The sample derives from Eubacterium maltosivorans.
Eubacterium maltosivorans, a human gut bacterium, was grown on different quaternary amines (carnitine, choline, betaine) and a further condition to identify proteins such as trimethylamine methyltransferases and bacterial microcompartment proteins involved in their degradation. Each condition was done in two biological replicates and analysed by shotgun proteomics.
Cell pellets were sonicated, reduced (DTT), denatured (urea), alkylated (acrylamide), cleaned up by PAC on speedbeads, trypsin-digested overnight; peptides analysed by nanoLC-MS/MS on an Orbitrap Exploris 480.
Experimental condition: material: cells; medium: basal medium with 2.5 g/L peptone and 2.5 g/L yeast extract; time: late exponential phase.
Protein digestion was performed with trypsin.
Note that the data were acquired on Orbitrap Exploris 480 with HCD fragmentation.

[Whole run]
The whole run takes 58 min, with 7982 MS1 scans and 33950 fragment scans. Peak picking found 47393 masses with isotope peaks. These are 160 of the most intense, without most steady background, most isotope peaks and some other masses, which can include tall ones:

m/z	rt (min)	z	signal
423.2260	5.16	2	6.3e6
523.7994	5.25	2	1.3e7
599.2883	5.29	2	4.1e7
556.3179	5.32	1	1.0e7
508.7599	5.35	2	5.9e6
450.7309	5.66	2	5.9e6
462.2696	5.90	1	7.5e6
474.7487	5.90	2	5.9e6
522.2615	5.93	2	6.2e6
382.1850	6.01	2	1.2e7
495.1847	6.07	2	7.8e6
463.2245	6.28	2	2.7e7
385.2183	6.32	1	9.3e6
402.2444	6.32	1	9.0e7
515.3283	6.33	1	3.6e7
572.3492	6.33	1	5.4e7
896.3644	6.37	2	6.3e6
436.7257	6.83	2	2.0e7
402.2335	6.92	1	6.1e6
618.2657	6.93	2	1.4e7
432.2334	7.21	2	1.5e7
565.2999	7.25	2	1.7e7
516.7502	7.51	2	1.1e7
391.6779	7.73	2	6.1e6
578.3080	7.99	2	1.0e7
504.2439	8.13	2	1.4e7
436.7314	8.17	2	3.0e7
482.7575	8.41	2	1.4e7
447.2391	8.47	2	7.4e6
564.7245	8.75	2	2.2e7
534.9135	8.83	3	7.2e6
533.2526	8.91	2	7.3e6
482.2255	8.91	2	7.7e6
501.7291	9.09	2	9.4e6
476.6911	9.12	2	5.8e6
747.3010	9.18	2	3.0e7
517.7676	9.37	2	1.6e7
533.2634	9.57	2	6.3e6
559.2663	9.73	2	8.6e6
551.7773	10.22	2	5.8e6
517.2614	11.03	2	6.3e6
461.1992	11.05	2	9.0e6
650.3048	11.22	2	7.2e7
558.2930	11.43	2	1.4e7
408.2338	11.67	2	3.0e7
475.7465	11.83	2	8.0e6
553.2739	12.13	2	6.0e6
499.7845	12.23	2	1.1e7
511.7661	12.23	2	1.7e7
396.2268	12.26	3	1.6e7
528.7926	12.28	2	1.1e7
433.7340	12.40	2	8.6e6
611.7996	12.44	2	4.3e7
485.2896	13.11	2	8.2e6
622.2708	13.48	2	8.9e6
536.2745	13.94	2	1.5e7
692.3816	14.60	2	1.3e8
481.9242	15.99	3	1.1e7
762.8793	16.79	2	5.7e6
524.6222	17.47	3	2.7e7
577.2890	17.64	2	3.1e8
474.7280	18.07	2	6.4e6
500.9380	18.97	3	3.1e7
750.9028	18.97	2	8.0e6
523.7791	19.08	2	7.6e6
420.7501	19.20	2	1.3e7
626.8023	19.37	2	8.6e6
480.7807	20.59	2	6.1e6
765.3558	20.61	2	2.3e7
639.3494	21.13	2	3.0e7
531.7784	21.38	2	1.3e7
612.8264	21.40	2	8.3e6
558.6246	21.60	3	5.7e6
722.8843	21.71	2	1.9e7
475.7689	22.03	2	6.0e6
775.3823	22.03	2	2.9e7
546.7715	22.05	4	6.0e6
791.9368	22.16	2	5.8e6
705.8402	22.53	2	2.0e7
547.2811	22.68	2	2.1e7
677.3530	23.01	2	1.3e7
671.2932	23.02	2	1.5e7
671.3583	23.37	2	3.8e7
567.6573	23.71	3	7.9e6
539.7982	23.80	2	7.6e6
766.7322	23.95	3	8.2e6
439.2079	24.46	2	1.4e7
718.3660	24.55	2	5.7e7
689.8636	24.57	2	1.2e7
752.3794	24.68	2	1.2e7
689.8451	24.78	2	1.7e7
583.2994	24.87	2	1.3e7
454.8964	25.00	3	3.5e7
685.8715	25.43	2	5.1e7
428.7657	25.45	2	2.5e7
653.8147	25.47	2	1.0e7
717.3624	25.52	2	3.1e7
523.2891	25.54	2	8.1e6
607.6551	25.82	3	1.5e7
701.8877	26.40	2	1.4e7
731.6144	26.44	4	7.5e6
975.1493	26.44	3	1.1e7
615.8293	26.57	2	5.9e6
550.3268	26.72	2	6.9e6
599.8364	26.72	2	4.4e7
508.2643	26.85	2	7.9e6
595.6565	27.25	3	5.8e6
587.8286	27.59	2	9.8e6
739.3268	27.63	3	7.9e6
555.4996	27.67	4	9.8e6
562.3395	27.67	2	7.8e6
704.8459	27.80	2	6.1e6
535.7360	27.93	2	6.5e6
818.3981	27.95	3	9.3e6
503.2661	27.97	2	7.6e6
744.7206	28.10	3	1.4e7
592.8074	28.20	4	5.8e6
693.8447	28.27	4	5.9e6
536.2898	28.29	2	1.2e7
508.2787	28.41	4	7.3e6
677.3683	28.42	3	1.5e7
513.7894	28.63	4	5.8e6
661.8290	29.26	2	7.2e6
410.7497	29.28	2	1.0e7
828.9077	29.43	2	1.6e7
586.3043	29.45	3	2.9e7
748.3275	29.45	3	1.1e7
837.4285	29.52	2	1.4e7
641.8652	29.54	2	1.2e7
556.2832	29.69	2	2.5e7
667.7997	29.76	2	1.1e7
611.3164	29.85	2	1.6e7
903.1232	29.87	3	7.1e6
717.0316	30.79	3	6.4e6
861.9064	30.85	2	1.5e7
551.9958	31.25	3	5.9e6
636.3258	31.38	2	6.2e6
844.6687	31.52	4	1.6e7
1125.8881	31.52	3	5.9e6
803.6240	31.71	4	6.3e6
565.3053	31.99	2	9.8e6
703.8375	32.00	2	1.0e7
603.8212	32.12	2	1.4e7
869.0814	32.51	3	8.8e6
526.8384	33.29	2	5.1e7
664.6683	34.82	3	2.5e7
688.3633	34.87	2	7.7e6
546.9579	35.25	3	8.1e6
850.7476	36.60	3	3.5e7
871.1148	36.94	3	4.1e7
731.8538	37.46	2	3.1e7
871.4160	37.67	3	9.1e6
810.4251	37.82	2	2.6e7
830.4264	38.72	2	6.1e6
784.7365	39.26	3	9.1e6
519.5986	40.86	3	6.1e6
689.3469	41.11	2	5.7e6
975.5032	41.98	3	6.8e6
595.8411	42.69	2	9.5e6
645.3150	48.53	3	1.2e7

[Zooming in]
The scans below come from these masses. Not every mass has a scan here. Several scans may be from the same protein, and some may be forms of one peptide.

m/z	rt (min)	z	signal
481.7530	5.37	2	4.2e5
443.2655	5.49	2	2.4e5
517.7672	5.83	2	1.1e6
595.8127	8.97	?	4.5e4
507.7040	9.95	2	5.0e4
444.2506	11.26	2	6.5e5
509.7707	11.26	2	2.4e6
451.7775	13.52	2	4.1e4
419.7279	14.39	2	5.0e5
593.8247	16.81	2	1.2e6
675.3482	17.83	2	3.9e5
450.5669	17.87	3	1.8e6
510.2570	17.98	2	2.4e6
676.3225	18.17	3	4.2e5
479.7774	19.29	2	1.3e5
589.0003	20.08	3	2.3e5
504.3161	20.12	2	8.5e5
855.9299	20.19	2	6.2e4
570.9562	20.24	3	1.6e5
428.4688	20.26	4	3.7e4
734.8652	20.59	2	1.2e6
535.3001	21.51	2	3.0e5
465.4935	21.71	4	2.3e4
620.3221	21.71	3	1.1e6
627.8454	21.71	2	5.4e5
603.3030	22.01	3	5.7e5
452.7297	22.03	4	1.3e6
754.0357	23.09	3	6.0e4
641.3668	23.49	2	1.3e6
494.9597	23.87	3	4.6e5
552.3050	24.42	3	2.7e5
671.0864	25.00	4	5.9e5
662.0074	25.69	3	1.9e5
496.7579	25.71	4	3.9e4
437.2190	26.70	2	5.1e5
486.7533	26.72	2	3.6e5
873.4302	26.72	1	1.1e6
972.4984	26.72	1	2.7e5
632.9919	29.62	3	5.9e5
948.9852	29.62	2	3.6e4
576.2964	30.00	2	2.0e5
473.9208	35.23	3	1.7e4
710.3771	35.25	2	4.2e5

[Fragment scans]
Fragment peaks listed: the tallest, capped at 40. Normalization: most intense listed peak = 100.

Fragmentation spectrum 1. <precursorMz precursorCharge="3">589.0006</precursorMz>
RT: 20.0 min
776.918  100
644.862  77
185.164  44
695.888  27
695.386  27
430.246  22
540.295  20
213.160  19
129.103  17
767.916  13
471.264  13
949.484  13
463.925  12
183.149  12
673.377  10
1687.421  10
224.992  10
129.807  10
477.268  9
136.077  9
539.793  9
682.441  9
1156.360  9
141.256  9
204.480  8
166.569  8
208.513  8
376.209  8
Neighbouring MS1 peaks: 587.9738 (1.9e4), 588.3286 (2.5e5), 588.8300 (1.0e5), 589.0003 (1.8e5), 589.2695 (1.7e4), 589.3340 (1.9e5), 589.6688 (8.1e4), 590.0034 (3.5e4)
Fragment assignments: 471.264 y9²⁺; 539.793 y10²⁺ +H; 644.862 y12²⁺ +PI; 695.386 y13²⁺ +T; 463.925 y13³⁺; 776.918 y14²⁺ +Y; 213.160 b2 +VI; 477.268 b4 +YT; 767.916 y14-H2O²⁺; 185.164 a2; 136.077 Y immonium; 695.888 y13²⁺ iso1
Proposed sequence: VIYTPIHGSGNVPVRR
Posterior probability: 90%

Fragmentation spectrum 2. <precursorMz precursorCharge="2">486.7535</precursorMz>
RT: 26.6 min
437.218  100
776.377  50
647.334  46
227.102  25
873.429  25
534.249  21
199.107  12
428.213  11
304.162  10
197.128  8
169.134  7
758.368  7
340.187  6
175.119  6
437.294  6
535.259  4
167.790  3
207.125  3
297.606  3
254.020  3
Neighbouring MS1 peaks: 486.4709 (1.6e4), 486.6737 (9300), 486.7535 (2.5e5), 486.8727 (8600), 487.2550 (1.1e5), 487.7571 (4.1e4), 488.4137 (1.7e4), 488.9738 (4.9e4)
Fragment assignments: 175.119 y1 +R; 304.162 y2 +E; 534.249 y4 +TE; 647.334 y5 +L; 776.377 y6 +E; 873.429 y7 +P; 437.218 y7²⁺; 197.128 b2 +VP; 758.368 y6-H2O; 428.213 y7-H2O²⁺; 169.134 a2; 199.107 int(PE-CO); 227.102 int(PE); 340.187 int(PEL)
Proposed sequence: VPELTEER
Posterior probability: 99%

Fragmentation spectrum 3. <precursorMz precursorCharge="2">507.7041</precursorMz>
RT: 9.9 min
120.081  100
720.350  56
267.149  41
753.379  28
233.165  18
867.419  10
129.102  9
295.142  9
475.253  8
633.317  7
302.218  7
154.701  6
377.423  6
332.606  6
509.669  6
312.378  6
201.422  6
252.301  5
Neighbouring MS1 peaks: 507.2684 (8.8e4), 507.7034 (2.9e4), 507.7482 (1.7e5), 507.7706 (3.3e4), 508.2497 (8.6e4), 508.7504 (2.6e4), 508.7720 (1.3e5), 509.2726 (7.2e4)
Fragment assignments: none made
Proposed sequence: unknown

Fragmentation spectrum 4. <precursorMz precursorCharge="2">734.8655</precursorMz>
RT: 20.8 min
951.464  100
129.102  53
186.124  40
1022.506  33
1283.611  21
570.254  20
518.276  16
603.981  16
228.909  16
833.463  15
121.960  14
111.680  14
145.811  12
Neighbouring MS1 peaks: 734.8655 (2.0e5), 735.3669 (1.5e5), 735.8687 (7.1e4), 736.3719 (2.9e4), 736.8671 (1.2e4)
Fragment assignments: 570.254 y4; 951.464 y8; 1022.506 y9 +A; 1283.611 y11 +FN; 186.124 b2 +GK; 518.276 b5 +FNA; 129.102 y1-H2O
Proposed sequence: GKFNAPGNIMYEK
Posterior probability: 90%

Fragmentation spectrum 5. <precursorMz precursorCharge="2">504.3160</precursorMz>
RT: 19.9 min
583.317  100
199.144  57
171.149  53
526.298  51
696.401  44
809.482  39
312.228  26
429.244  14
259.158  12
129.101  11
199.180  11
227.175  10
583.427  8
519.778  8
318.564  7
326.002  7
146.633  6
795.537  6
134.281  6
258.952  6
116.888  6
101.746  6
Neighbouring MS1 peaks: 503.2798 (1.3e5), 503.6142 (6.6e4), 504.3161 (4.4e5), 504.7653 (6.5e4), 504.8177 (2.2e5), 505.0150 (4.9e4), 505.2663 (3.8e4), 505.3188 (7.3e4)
Fragment assignments: 429.244 y5; 526.298 y6 +P; 583.317 y7 +G; 696.401 y8 +L; 809.482 y9 +L; 199.144 b2 +VV; 312.228 b3 +L; 129.101 y1-H2O; 171.149 a2; 199.180 int(LL-CO); 227.175 int(LL)
Proposed sequence: VVLLGPPGAGK
Posterior probability: 99%

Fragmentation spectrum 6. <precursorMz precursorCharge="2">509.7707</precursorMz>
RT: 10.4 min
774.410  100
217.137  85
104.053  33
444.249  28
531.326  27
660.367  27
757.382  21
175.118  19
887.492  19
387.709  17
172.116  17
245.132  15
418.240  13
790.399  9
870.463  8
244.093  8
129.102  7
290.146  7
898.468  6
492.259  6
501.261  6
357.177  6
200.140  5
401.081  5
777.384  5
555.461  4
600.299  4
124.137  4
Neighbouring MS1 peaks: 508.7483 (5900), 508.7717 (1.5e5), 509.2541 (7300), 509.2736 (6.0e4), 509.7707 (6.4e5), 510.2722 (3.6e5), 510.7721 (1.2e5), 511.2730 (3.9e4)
Fragment assignments: 175.118 y1 +R; 290.146 y2 +D; 418.240 y3 +K; 531.326 y4 +I; 660.367 y5 +E; 774.410 y6 +N; 387.709 y6²⁺; 887.492 y7 +L; 444.249 y7²⁺; 245.132 b2 +ML; 757.382 y6-NH3; 870.463 y7-NH3; 217.137 a2; 501.261 precursor-NH3²⁺; 244.093 int(NE); 357.177 int(LNE); 104.053 M immonium
Proposed sequence: MLNEIKDR
Posterior probability: 99%

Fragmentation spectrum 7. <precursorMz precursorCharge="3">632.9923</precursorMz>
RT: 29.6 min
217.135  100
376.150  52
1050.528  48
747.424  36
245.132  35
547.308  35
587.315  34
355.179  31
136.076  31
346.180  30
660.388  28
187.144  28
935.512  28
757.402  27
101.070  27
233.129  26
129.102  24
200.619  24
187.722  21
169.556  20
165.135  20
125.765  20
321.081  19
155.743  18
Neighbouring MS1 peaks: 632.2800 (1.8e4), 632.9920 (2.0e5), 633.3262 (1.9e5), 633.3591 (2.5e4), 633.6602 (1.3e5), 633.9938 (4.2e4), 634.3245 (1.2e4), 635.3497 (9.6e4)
Fragment assignments: 547.308 y5; 660.388 y6 +I; 747.424 y7 +S; 935.512 y9 +ST; 1050.528 y10 +D; 245.132 b2 +MI; 346.180 b3 +T; 587.315 b5 +IQ; 129.102 y1-H2O; 217.135 a2; 376.150 int(PYD); 101.070 Q immonium; 136.076 Y immonium
Proposed sequence: MITIQPYDSTSISAIEK
Posterior probability: 99%

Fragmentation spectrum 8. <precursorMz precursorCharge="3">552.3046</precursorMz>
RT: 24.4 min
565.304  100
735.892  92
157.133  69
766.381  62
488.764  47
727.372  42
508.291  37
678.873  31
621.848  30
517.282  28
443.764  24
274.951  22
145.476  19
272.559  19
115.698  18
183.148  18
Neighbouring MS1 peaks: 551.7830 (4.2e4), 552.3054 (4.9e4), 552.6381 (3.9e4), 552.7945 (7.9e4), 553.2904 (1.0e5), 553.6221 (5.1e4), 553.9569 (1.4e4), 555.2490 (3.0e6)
Fragment assignments: 443.764 y9²⁺; 508.291 y10²⁺ +E; 565.304 y11²⁺ +N; 621.848 y12²⁺ +L; 678.873 y13²⁺ +N; 735.892 y14²⁺ +N; 727.372 y14-NH3²⁺; 157.133 a2
Proposed sequence: ALNNLNESLGGLRAGR
Posterior probability: 90%

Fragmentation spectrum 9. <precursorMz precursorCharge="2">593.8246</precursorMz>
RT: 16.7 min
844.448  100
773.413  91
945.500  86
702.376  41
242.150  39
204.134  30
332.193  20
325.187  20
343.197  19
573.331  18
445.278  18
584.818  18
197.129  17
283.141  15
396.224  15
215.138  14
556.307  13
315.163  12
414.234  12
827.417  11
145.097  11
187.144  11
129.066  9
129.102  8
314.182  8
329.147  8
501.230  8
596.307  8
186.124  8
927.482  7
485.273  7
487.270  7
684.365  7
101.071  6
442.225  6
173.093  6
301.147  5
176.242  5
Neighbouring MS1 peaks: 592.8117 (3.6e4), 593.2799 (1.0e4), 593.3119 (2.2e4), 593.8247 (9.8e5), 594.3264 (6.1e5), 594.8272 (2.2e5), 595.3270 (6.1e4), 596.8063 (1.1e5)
Fragment assignments: 204.134 y2 +GK; 332.193 y3 +Q; 445.278 y4 +L; 573.331 y5 +Q; 702.376 y6 +E; 773.413 y7 +A; 844.448 y8 +A; 945.500 y9 +T; 129.066 b2 +GA; 242.150 b3 +L; 343.197 b4 +T; 414.234 b5 +A; 485.273 b6 +A; 129.102 y1-H2O; 186.124 y2-H2O; 314.182 y3-H2O; 315.163 y3-NH3; 556.307 y5-NH3; 684.365 y6-H2O; 827.417 y8-NH3; 927.482 y9-H2O; 325.187 b4-H2O; 396.224 b5-H2O; 596.307 b7-H2O; 101.071 a2; 584.818 precursor-H2O²⁺; 145.097 int(TA-CO); 173.093 int(TA); 187.144 int(LT-CO); 197.129 int(LT-H2O); 215.138 int(LT); 329.147 int(AEQ)
Proposed sequence: GALTAAEQLQGK
Posterior probability: 99%

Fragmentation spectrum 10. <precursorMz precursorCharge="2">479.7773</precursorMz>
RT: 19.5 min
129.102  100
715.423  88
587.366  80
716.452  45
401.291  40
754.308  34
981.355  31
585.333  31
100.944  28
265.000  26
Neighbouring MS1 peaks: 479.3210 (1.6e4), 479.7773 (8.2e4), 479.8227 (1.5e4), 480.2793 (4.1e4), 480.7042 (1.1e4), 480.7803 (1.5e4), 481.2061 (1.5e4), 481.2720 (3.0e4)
Fragment assignments: 401.291 y3 +IIR; 587.366 y4 +W; 715.423 y5 +Q
Proposed sequence: DKQWIIR
Posterior probability: 98%

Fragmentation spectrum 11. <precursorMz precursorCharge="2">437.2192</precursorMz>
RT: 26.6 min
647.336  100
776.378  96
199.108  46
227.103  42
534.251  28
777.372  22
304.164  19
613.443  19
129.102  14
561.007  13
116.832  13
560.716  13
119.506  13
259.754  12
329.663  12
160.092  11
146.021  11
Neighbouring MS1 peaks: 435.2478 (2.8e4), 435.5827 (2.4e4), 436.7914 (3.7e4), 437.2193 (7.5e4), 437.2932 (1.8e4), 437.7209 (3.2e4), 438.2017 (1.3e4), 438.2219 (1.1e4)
Compared with scan 2, this peptide measures about 99.07 Da lighter. The two peak together, so the shorter may have broken off the longer in the ion source. Shared peaks include scan 2's y2, y4, y5 and y6.
Fragment assignments: 304.164 y2 +ER; 534.251 y4 +TE; 647.336 y5 +L; 776.378 y6 +E; 227.103 b2 +PE; 199.108 a2
Proposed sequence: PELTEER
Posterior probability: 98%

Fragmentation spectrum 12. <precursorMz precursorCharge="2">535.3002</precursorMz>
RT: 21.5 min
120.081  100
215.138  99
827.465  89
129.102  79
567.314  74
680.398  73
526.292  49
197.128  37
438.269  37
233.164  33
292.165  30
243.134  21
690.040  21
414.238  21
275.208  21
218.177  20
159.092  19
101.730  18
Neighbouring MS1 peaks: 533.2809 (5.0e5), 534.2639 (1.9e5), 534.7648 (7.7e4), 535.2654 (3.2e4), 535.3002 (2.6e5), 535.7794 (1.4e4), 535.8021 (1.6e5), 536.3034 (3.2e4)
Fragment assignments: 275.208 y2 +KK; 438.269 y3 +Y; 567.314 y4 +E; 680.398 y5 +I; 827.465 y6 +F; 414.238 y6²⁺; 243.134 b2 +EL; 129.102 y1-H2O; 215.138 a2; 526.292 precursor-H2O²⁺; 292.165 int(YK); 120.081 F immonium
Proposed sequence: ELFIEYKK
Posterior probability: 99%

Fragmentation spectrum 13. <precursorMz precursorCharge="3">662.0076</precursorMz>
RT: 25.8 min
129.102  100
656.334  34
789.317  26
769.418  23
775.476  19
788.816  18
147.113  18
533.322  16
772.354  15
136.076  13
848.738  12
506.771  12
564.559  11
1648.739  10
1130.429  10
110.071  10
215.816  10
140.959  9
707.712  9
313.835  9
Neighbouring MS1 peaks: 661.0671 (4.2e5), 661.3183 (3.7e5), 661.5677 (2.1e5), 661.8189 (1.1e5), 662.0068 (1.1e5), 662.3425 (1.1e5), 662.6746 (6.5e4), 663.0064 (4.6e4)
Fragment assignments: 147.113 y1 +K; 772.354 y6; 656.334 b6; 769.418 b7 +L; 506.771 b9²⁺ +KD; 129.102 y1-H2O; 136.076 Y immonium
Proposed sequence: RVDGEVLKDTVTMTYEK
Posterior probability: 90%

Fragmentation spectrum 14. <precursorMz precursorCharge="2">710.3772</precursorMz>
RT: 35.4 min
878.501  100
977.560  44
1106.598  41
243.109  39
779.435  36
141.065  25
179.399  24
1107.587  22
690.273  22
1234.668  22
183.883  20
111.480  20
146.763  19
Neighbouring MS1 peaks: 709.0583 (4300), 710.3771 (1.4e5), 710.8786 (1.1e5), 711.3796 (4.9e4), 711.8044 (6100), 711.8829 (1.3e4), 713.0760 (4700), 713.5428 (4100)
Fragment assignments: 779.435 y7; 878.501 y8 +V; 977.560 y9 +V; 1106.598 y10 +E; 1234.668 y12 +GA; 243.109 b3 +ANG
Proposed sequence: ANGAEVVDVLTGFK
Posterior probability: 90%

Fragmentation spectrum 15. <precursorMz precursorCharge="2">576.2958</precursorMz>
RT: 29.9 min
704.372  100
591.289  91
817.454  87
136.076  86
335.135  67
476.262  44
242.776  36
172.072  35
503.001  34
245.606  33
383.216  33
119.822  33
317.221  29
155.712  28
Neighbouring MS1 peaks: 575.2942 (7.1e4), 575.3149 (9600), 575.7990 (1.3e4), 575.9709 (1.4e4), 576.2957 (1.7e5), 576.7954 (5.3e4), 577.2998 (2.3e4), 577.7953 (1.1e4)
Fragment assignments: 476.262 y4; 591.289 y5 +D; 704.372 y6 +L; 817.454 y7 +L; 172.072 b2 +NG; 335.135 b3 +Y; 136.076 Y immonium
Proposed sequence: NGYLLDGFPR
Posterior probability: 99%

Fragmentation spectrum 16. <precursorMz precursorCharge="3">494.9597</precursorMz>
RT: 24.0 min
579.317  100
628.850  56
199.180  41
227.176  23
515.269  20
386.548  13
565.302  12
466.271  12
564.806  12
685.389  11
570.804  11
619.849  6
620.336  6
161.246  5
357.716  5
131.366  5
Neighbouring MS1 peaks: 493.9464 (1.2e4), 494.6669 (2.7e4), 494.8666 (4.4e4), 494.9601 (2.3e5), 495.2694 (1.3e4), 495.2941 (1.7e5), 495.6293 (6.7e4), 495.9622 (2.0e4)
Fragment assignments: 466.271 y7²⁺; 579.317 y9²⁺ +PE; 386.548 y9³⁺; 628.850 y10²⁺ +V; 685.389 y11²⁺ +I; 227.176 b2 +LI; 570.804 y9-NH3²⁺; 619.849 y10-H2O²⁺; 620.336 y10-NH3²⁺; 199.180 a2
Proposed sequence: LIVPELTEERRK
Posterior probability: 90%

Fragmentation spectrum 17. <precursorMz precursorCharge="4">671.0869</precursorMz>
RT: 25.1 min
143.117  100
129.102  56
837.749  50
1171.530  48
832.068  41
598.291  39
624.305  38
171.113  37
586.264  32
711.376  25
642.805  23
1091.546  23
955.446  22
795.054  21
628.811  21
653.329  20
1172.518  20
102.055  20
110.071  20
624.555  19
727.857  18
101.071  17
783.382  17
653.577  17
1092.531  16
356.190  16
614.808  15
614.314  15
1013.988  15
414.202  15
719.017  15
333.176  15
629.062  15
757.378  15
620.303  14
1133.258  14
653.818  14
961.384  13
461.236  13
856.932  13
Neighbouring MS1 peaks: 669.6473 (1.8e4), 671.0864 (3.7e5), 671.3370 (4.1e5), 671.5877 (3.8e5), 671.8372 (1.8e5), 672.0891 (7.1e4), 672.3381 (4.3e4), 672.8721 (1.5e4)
Fragment assignments: 333.176 y3 +GEK; 461.236 y4 +Q; 598.291 y5 +H; 711.376 y6 +L; 356.190 y6²⁺; 955.446 y8 +DE; 1171.530 y10 +SE; 586.264 y10²⁺; 642.805 y11²⁺ +I; 727.857 y13²⁺ +GL; 1013.988 y18²⁺; 719.017 y19³⁺ +K; 795.054 y21³⁺ +DL; 837.749 y22³⁺ +Q; 653.329 y23⁴⁺ +V; 171.113 b2 +AV; 414.202 b4 +QD; 614.314 b11²⁺; 129.102 y1-H2O; 783.382 y14-H2O²⁺; 143.117 a2; 101.071 Q immonium; 102.055 E immonium; 110.071 H immonium; 653.577 y23⁴⁺ iso1
Proposed sequence: AVQDLKDAEKEGLISEDELHQGEK
Posterior probability: 99%

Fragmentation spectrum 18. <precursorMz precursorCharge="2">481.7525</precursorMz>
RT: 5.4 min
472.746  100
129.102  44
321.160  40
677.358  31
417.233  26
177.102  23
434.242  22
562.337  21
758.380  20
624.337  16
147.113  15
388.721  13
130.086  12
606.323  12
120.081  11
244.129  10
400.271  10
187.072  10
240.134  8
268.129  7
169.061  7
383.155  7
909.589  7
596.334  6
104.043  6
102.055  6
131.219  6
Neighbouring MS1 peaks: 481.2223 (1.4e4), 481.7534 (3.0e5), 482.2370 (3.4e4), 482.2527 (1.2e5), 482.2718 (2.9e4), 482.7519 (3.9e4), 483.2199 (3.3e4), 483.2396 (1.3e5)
Fragment assignments: 147.113 y1 +K; 321.160 y2 +C[Propionamide]; 434.242 y3 +I; 562.337 y4 +K; 677.358 y5 +D; 388.721 y6²⁺ +V; 417.233 y7²⁺ +G; 187.072 b2 +EG; 129.102 y1-H2O; 130.086 y1-NH3; 169.061 b2-H2O; 268.129 b3-H2O; 383.155 b4-H2O; 624.337 b6-H2O; 102.055 a1; 472.746 precursor-H2O²⁺; 244.129 int(DK)
Proposed sequence: EGVDKIC[Propionamide]K
Posterior probability: 90%

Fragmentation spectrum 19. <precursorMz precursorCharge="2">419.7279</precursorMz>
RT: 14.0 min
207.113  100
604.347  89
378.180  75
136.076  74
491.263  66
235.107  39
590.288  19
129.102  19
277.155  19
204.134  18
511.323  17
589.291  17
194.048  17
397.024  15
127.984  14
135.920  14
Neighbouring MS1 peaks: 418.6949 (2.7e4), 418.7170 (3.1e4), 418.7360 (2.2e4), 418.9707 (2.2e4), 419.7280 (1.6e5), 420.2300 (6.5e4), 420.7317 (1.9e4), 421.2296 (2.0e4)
Fragment assignments: 204.134 y2 +GK; 378.180 y3 +C[Propionamide]; 491.263 y4 +L; 604.347 y5 +I; 235.107 b2 +AY; 129.102 y1-H2O; 207.113 a2; 277.155 int(YI); 136.076 Y immonium
Proposed sequence: AYILC[Propionamide]GK
Posterior probability: 90%

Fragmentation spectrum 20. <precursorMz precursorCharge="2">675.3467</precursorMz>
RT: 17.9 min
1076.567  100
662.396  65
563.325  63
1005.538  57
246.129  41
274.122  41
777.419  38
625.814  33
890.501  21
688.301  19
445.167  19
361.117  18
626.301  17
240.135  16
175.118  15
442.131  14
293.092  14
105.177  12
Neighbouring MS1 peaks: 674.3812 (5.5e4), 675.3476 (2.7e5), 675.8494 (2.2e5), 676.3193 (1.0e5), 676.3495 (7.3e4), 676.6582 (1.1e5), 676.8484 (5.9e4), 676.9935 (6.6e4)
Fragment assignments: 175.118 y1 +R; 563.325 y4 +PYK; 662.396 y5 +V; 777.419 y6 +D; 890.501 y7 +L; 1005.538 y8 +D; 1076.567 y9 +A; 625.814 y10²⁺ +C[Propionamide]; 274.122 b2 +VC[Propionamide]; 688.301 b6; 246.129 a2; 361.117 int(C[Propionamide]AD)
Proposed sequence: VC[Propionamide]ADLDVPYKR
Posterior probability: 90%

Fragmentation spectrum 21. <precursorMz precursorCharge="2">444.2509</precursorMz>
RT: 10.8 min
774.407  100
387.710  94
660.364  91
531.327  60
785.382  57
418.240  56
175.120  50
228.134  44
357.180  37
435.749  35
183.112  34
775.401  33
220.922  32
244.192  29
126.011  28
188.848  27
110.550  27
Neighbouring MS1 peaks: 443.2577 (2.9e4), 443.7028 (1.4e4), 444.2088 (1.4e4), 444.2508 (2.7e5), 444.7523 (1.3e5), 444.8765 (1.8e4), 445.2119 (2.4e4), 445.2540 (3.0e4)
Against scan 6, the neutral mass is about 131.04 Da lighter. The peaks in common include that scan's y1, y3, y4, y5, y6 and y6²⁺.
Fragment assignments: 175.120 y1 +R; 418.240 y3 +KD; 531.327 y4 +I; 660.364 y5 +E; 774.407 y6 +N; 387.710 y6²⁺; 228.134 b2 +LN; 357.180 b3 +E
Proposed sequence: LNEIKDR
Posterior probability: 99%

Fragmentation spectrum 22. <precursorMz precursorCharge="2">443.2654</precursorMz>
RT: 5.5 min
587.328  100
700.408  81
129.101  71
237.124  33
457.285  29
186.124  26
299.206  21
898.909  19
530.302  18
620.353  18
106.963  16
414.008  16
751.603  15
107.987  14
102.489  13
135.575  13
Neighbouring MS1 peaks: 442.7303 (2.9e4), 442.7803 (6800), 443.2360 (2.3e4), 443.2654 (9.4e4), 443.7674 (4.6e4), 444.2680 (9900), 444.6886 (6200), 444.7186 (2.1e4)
Fragment assignments: 530.302 y5; 587.328 y6 +G; 700.408 y7 +I; 186.124 b2 +GK; 299.206 b3 +I
Proposed sequence: GKIGAGINR
Posterior probability: 90%

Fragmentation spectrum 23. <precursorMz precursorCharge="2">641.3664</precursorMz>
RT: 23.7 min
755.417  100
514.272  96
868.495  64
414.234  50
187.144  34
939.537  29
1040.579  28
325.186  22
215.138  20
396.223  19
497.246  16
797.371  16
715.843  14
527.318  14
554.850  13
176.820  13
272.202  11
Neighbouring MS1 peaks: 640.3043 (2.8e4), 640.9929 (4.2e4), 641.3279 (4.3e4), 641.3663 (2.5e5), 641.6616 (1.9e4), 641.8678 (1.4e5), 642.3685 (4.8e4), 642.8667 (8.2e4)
Fragment assignments: 514.272 y6; 755.417 y8 +IQ; 868.495 y9 +I; 939.537 y10 +A; 1040.579 y11 +T; 414.234 b5; 527.318 b6 +I; 497.246 y6-NH3; 325.186 b4-H2O; 396.223 b5-H2O; 187.144 int(IT-CO); 215.138 int(IT)
Proposed sequence: AGITAIIQPGGAGR
Posterior probability: 90%

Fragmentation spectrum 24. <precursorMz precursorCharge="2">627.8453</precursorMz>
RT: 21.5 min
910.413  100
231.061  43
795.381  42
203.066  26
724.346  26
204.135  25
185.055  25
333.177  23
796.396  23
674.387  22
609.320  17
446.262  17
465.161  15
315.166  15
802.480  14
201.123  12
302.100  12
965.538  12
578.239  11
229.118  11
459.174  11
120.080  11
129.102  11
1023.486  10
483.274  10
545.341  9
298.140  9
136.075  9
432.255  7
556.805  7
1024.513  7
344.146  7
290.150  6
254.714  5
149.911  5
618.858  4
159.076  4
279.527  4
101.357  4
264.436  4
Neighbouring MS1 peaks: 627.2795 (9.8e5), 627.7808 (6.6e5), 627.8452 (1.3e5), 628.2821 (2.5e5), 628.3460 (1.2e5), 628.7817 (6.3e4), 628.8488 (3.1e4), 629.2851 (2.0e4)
Fragment assignments: 432.255 y4; 545.341 y5 +I; 674.387 y6 +E; 802.480 y7 +K; 965.538 y8 +Y; 483.274 y8²⁺; 556.805 y9²⁺ +F; 290.150 b3 +AAF; 120.080 F immonium; 136.075 Y immonium
Proposed sequence: AAFYKEIGVTR
Posterior probability: 99%
Probably co-isolated: DDIDADYLEGK, 2+, precursor 627.28. Ions: 204.135 y2; 231.061 b2; 333.177 y3; 344.146 b3; 446.262 y4; 459.174 b4; 609.320 y5; 910.413 y8

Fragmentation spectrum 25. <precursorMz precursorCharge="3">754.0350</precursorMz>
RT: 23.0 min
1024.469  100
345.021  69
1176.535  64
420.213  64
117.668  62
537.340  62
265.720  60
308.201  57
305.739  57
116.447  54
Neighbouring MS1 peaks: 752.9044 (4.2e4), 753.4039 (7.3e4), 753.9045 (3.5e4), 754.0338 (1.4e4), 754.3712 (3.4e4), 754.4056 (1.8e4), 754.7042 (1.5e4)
Fragment assignments: 420.213 y4; 1024.469 y18²⁺
Proposed sequence: LVTYNDYQSKESLDLASGEK
Posterior probability: 60%
Not ruled out: none of these 40%

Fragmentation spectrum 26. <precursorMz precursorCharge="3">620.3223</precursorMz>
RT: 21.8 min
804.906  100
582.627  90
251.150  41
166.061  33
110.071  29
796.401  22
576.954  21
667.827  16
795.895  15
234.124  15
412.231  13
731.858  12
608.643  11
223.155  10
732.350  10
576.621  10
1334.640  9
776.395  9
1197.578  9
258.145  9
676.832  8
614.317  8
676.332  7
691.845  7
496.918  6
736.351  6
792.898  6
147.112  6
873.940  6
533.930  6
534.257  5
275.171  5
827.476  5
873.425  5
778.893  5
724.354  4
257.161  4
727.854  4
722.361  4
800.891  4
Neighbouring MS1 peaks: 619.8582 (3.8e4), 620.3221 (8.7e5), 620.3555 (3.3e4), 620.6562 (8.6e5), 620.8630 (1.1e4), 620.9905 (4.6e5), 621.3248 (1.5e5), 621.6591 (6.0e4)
Fragment assignments: 147.112 y1 +K; 275.171 y2 +Q; 412.231 y3 +H; 776.395 y13²⁺; 804.906 y14²⁺ +G; 873.425 y15²⁺ +H; 582.627 y15³⁺; 251.150 b2 +IH; 724.354 b13²⁺; 792.898 b14²⁺ +H; 257.161 y2-H2O; 258.145 y2-NH3; 795.895 y14-H2O²⁺; 796.401 y14-NH3²⁺; 223.155 a2; 614.317 precursor-H2O³⁺; 110.071 H immonium
Proposed sequence: IHGGILNIRDNEDHQK
Posterior probability: 90%

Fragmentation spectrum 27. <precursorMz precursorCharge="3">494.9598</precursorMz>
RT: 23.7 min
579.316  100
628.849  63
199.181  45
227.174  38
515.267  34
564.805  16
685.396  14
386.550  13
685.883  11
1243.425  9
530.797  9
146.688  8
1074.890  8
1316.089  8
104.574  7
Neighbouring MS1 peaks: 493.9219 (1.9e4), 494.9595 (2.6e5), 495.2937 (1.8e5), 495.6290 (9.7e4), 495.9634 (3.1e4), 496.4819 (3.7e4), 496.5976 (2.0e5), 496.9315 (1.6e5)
The same precursor as scan 16 and at about the same time. Recurring here: scan 16's b2, y9²⁺, y9³⁺, y10²⁺ and y11²⁺.
Fragment assignments: 530.797 y8²⁺; 579.316 y9²⁺ +P; 386.550 y9³⁺; 628.849 y10²⁺ +V; 685.396 y11²⁺ +I; 227.174 b2 +LI; 199.181 a2
Proposed sequence: LIVPELTEERRK
Posterior probability: 90%

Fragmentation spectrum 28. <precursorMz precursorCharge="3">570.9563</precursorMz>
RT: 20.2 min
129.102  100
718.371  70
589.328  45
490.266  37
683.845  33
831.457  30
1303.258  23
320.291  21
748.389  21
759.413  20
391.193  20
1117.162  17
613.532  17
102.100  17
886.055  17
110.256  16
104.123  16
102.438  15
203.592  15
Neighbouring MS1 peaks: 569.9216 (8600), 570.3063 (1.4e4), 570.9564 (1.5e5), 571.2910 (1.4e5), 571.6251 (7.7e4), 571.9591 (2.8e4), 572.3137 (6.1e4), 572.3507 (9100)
Fragment assignments: 391.193 y3 +TDR; 490.266 y4 +V; 589.328 y5 +V; 718.371 y6 +E; 831.457 y7 +L; 683.845 y11²⁺
Proposed sequence: DTKDYEKLEVVTDR
Posterior probability: 90%

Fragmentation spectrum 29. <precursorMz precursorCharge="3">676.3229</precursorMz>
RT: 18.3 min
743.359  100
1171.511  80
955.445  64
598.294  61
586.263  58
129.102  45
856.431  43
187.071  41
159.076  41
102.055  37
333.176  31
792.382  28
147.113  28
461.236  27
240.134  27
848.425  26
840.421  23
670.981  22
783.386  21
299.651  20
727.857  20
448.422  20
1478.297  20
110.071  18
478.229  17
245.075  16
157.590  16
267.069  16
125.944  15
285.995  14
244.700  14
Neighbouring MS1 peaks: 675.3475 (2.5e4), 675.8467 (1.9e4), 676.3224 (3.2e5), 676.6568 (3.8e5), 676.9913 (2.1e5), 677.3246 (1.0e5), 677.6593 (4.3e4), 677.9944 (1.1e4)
Compared with scan 17, this peptide measures about 654.37 Da lighter. The peaks in common include that scan's y3, y4, y5, y8, y10, y10²⁺ and y13²⁺.
Fragment assignments: 147.113 y1 +K; 333.176 y3 +GE; 461.236 y4 +Q; 598.294 y5 +H; 299.651 y5²⁺; 840.421 y7 +EL; 955.445 y8 +D; 478.229 y8²⁺; 1171.511 y10 +SE; 586.263 y10²⁺; 727.857 y13²⁺ +GLI; 792.382 y14²⁺ +E; 187.071 b2 +DA; 743.359 b7; 856.431 b8 +I; 129.102 y1-H2O; 783.386 y14-H2O²⁺; 159.076 a2; 245.075 int(ED); 102.055 E immonium; 110.071 H immonium
Proposed sequence: DAEKEGLISEDELHQGEK
Posterior probability: 99%

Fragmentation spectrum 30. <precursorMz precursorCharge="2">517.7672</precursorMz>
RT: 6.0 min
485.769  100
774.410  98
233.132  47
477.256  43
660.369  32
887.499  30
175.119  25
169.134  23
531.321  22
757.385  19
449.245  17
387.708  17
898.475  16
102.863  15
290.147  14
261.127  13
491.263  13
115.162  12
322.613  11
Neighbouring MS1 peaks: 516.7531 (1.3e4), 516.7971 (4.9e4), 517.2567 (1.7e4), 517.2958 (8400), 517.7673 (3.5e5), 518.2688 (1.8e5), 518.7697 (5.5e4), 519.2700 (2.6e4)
Against scan 6, this peptide measures about 15.99 Da heavier. Shared peaks include that scan's y1, y2, y4, y5, y6, y6²⁺ and y7. Moved by the same mass: scan 6's b2 to 261.127.
Fragment assignments: 175.119 y1 +R; 290.147 y2 +D; 531.321 y4 +IK; 660.369 y5 +E; 774.410 y6 +N; 387.708 y6²⁺; 887.499 y7 +L; 261.127 b2 +M[Oxidation]L; 757.385 y6-NH3; 233.132 a2; 485.769 precursor-CH4SO²⁺
Proposed sequence: M[Oxidation]LNEIKDR
Posterior probability: 99%

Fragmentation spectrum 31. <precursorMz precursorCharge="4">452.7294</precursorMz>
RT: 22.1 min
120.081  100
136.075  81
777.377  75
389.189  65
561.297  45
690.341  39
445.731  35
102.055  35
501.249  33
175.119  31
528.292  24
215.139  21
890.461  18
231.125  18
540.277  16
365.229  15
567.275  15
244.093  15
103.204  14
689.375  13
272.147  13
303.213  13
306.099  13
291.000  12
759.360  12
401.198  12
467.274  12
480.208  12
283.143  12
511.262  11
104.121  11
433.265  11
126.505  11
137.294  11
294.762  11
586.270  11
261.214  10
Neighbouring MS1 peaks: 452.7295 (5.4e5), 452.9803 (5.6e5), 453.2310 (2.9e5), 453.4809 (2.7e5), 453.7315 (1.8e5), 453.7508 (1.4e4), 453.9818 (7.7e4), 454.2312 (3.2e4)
Fragment assignments: 175.119 y1 +R; 303.213 y2 +K; 561.297 y4 +EE; 690.341 y5 +E; 777.377 y6 +S; 389.189 y6²⁺; 890.461 y7 +L; 445.731 y7²⁺; 567.275 y9²⁺ +NE; 365.229 b3 +KHV; 528.292 b4 +Y; 272.147 y4-H2O²⁺; 759.360 y6-H2O; 501.249 y8-H2O²⁺; 511.262 b4-NH3; 244.093 int(NE); 102.055 E immonium; 120.081 F immonium; 136.075 Y immonium
Proposed sequence: KHVYFNELSEEEKR
Posterior probability: 99%

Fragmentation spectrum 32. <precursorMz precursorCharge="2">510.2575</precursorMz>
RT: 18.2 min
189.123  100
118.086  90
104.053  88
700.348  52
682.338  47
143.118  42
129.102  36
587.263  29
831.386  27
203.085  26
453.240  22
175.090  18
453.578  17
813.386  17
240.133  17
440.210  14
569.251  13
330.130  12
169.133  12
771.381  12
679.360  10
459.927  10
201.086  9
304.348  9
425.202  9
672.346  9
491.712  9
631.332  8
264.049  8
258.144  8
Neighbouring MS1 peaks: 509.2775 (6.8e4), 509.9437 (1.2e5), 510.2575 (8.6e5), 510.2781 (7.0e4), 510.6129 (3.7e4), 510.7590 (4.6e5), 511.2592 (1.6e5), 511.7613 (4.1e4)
Fragment assignments: 118.086 y1 +V; 189.123 y2 +A; 258.144 b2 +EK; 587.263 b5 +EAE; 700.348 b6 +I; 831.386 b7 +M; 240.133 b2-H2O; 440.210 b4-H2O; 569.251 b5-H2O; 682.338 b6-H2O; 813.386 b7-H2O; 175.090 int(MA-CO); 201.086 int(EA); 203.085 int(MA); 330.130 int(EAE); 104.053 M immonium
Proposed sequence: EKEAEIMAV
Posterior probability: 99%

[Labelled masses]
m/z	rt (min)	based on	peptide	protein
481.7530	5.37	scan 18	EGVDKIC[Propionamide]K	hisI
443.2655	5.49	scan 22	GKIGAGINR	Phosphoglucomutase (A0A4P9C8Q9)
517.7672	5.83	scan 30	M[Oxidation]LNEIKDR	frr
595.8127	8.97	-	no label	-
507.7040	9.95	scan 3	no label	-
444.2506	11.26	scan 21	LNEIKDR	frr
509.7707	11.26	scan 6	MLNEIKDR	frr
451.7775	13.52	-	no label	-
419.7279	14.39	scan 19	AYILC[Propionamide]GK	FAD/NAD(P)-binding oxidoreductase (A0A4P9C7A4)
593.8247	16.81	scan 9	GALTAAEQLQGK	purH
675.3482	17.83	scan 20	VC[Propionamide]ADLDVPYKR	FAD/NAD(P)-binding oxidoreductase (A0A4P9C7A4)
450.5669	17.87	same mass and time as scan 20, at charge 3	VC[Propionamide]ADLDVPYKR	FAD/NAD(P)-binding oxidoreductase (A0A4P9C7A4)
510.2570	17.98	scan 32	EKEAEIMAV	frr
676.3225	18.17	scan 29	DAEKEGLISEDELHQGEK	frr
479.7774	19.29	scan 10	DKQWIIR	SigB/SigF/SigG family RNA polymerase sigma factor (A0A4P9CE13)
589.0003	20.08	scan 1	VIYTPIHGSGNVPVRR	Phosphoglucomutase (A0A4P9C8Q9)
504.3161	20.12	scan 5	VVLLGPPGAGK	adk
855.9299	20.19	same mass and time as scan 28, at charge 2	DTKDYEKLEVVTDR	purH
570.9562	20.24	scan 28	DTKDYEKLEVVTDR	purH
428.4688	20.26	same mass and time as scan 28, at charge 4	DTKDYEKLEVVTDR	purH
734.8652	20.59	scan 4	GKFNAPGNIMYEK	FAD/NAD(P)-binding oxidoreductase (A0A4P9C7A4)
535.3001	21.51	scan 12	ELFIEYKK	SigB/SigF/SigG family RNA polymerase sigma factor (A0A4P9CE13)
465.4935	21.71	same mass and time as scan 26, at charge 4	IHGGILNIRDNEDHQK	purH
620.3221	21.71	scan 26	IHGGILNIRDNEDHQK	purH
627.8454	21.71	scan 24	AAFYKEIGVTR	purH
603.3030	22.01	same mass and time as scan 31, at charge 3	KHVYFNELSEEEKR	FAD/NAD(P)-binding oxidoreductase (A0A4P9C7A4)
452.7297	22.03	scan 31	KHVYFNELSEEEKR	FAD/NAD(P)-binding oxidoreductase (A0A4P9C7A4)
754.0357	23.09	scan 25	LVTYNDYQSKESLDLASGEK (uncertain)	Phosphoglucomutase (A0A4P9C8Q9), if the peptide is right
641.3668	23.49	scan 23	AGITAIIQPGGAGR	purH
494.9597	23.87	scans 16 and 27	LIVPELTEERRK	frr
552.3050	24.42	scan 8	ALNNLNESLGGLRAGR	frr
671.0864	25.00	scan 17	AVQDLKDAEKEGLISEDELHQGEK	frr
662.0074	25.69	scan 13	RVDGEVLKDTVTMTYEK	purH
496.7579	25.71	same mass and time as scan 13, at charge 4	RVDGEVLKDTVTMTYEK	purH
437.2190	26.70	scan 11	PELTEER	frr
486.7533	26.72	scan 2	VPELTEER	frr
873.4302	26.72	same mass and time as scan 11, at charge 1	PELTEER	frr
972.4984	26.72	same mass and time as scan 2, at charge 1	VPELTEER	frr
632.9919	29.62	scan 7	MITIQPYDSTSISAIEK	frr
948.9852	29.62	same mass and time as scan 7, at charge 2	MITIQPYDSTSISAIEK	frr
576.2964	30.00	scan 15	NGYLLDGFPR	adk
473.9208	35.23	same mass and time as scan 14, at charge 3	ANGAEVVDVLTGFK	Phosphoglucomutase (A0A4P9C8Q9)
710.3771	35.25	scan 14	ANGAEVVDVLTGFK	Phosphoglucomutase (A0A4P9C8Q9)

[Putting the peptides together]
- Scans 1, 14 and 22: 3 peptides of Phosphoglucomutase (CPZ25_010905, A0A4P9C8Q9). These scans cover residues 50-58, 228-243 and 361-374 of its 567 residues. Scan 25 may belong here too.
- Scans 2, 6, 7, 8, 11, 16, 17, 21, 27, 29, 30 and 32: 10 peptides of Ribosome-recycling factor (frr, A0A2A5TA57). These scans cover residues 1-8, 16-31, 64-80, 100-111, 135-158 and 177-185 of its 185 residues.
- Scans 4, 19, 20 and 31: 4 peptides of FAD/NAD(P)-binding oxidoreductase (CPZ25_007855, A0A4P9C7A4). These scans cover residues 61-84, 385-398 and 481-487 of its 495 residues.
- Scans 5 and 15: 2 peptides of Adenylate kinase (adk, A0A4P9C836). These scans cover residues 3-13 and 79-88 of its 216 residues.
- Scans 9, 13, 23, 24, 26 and 28: 6 peptides of Bifunctional purine biosynthesis protein PurH (purH, A0A4P9C793). These scans cover residues 68-83, 191-207, 221-243, 377-390 and 471-484 of its 510 residues.
- Scans 10 and 12: 2 peptides of SigB/SigF/SigG family RNA polymerase sigma factor (CPZ25_016955, A0A4P9CE13). These scans cover residues 14-21 and 97-103 of its 250 residues.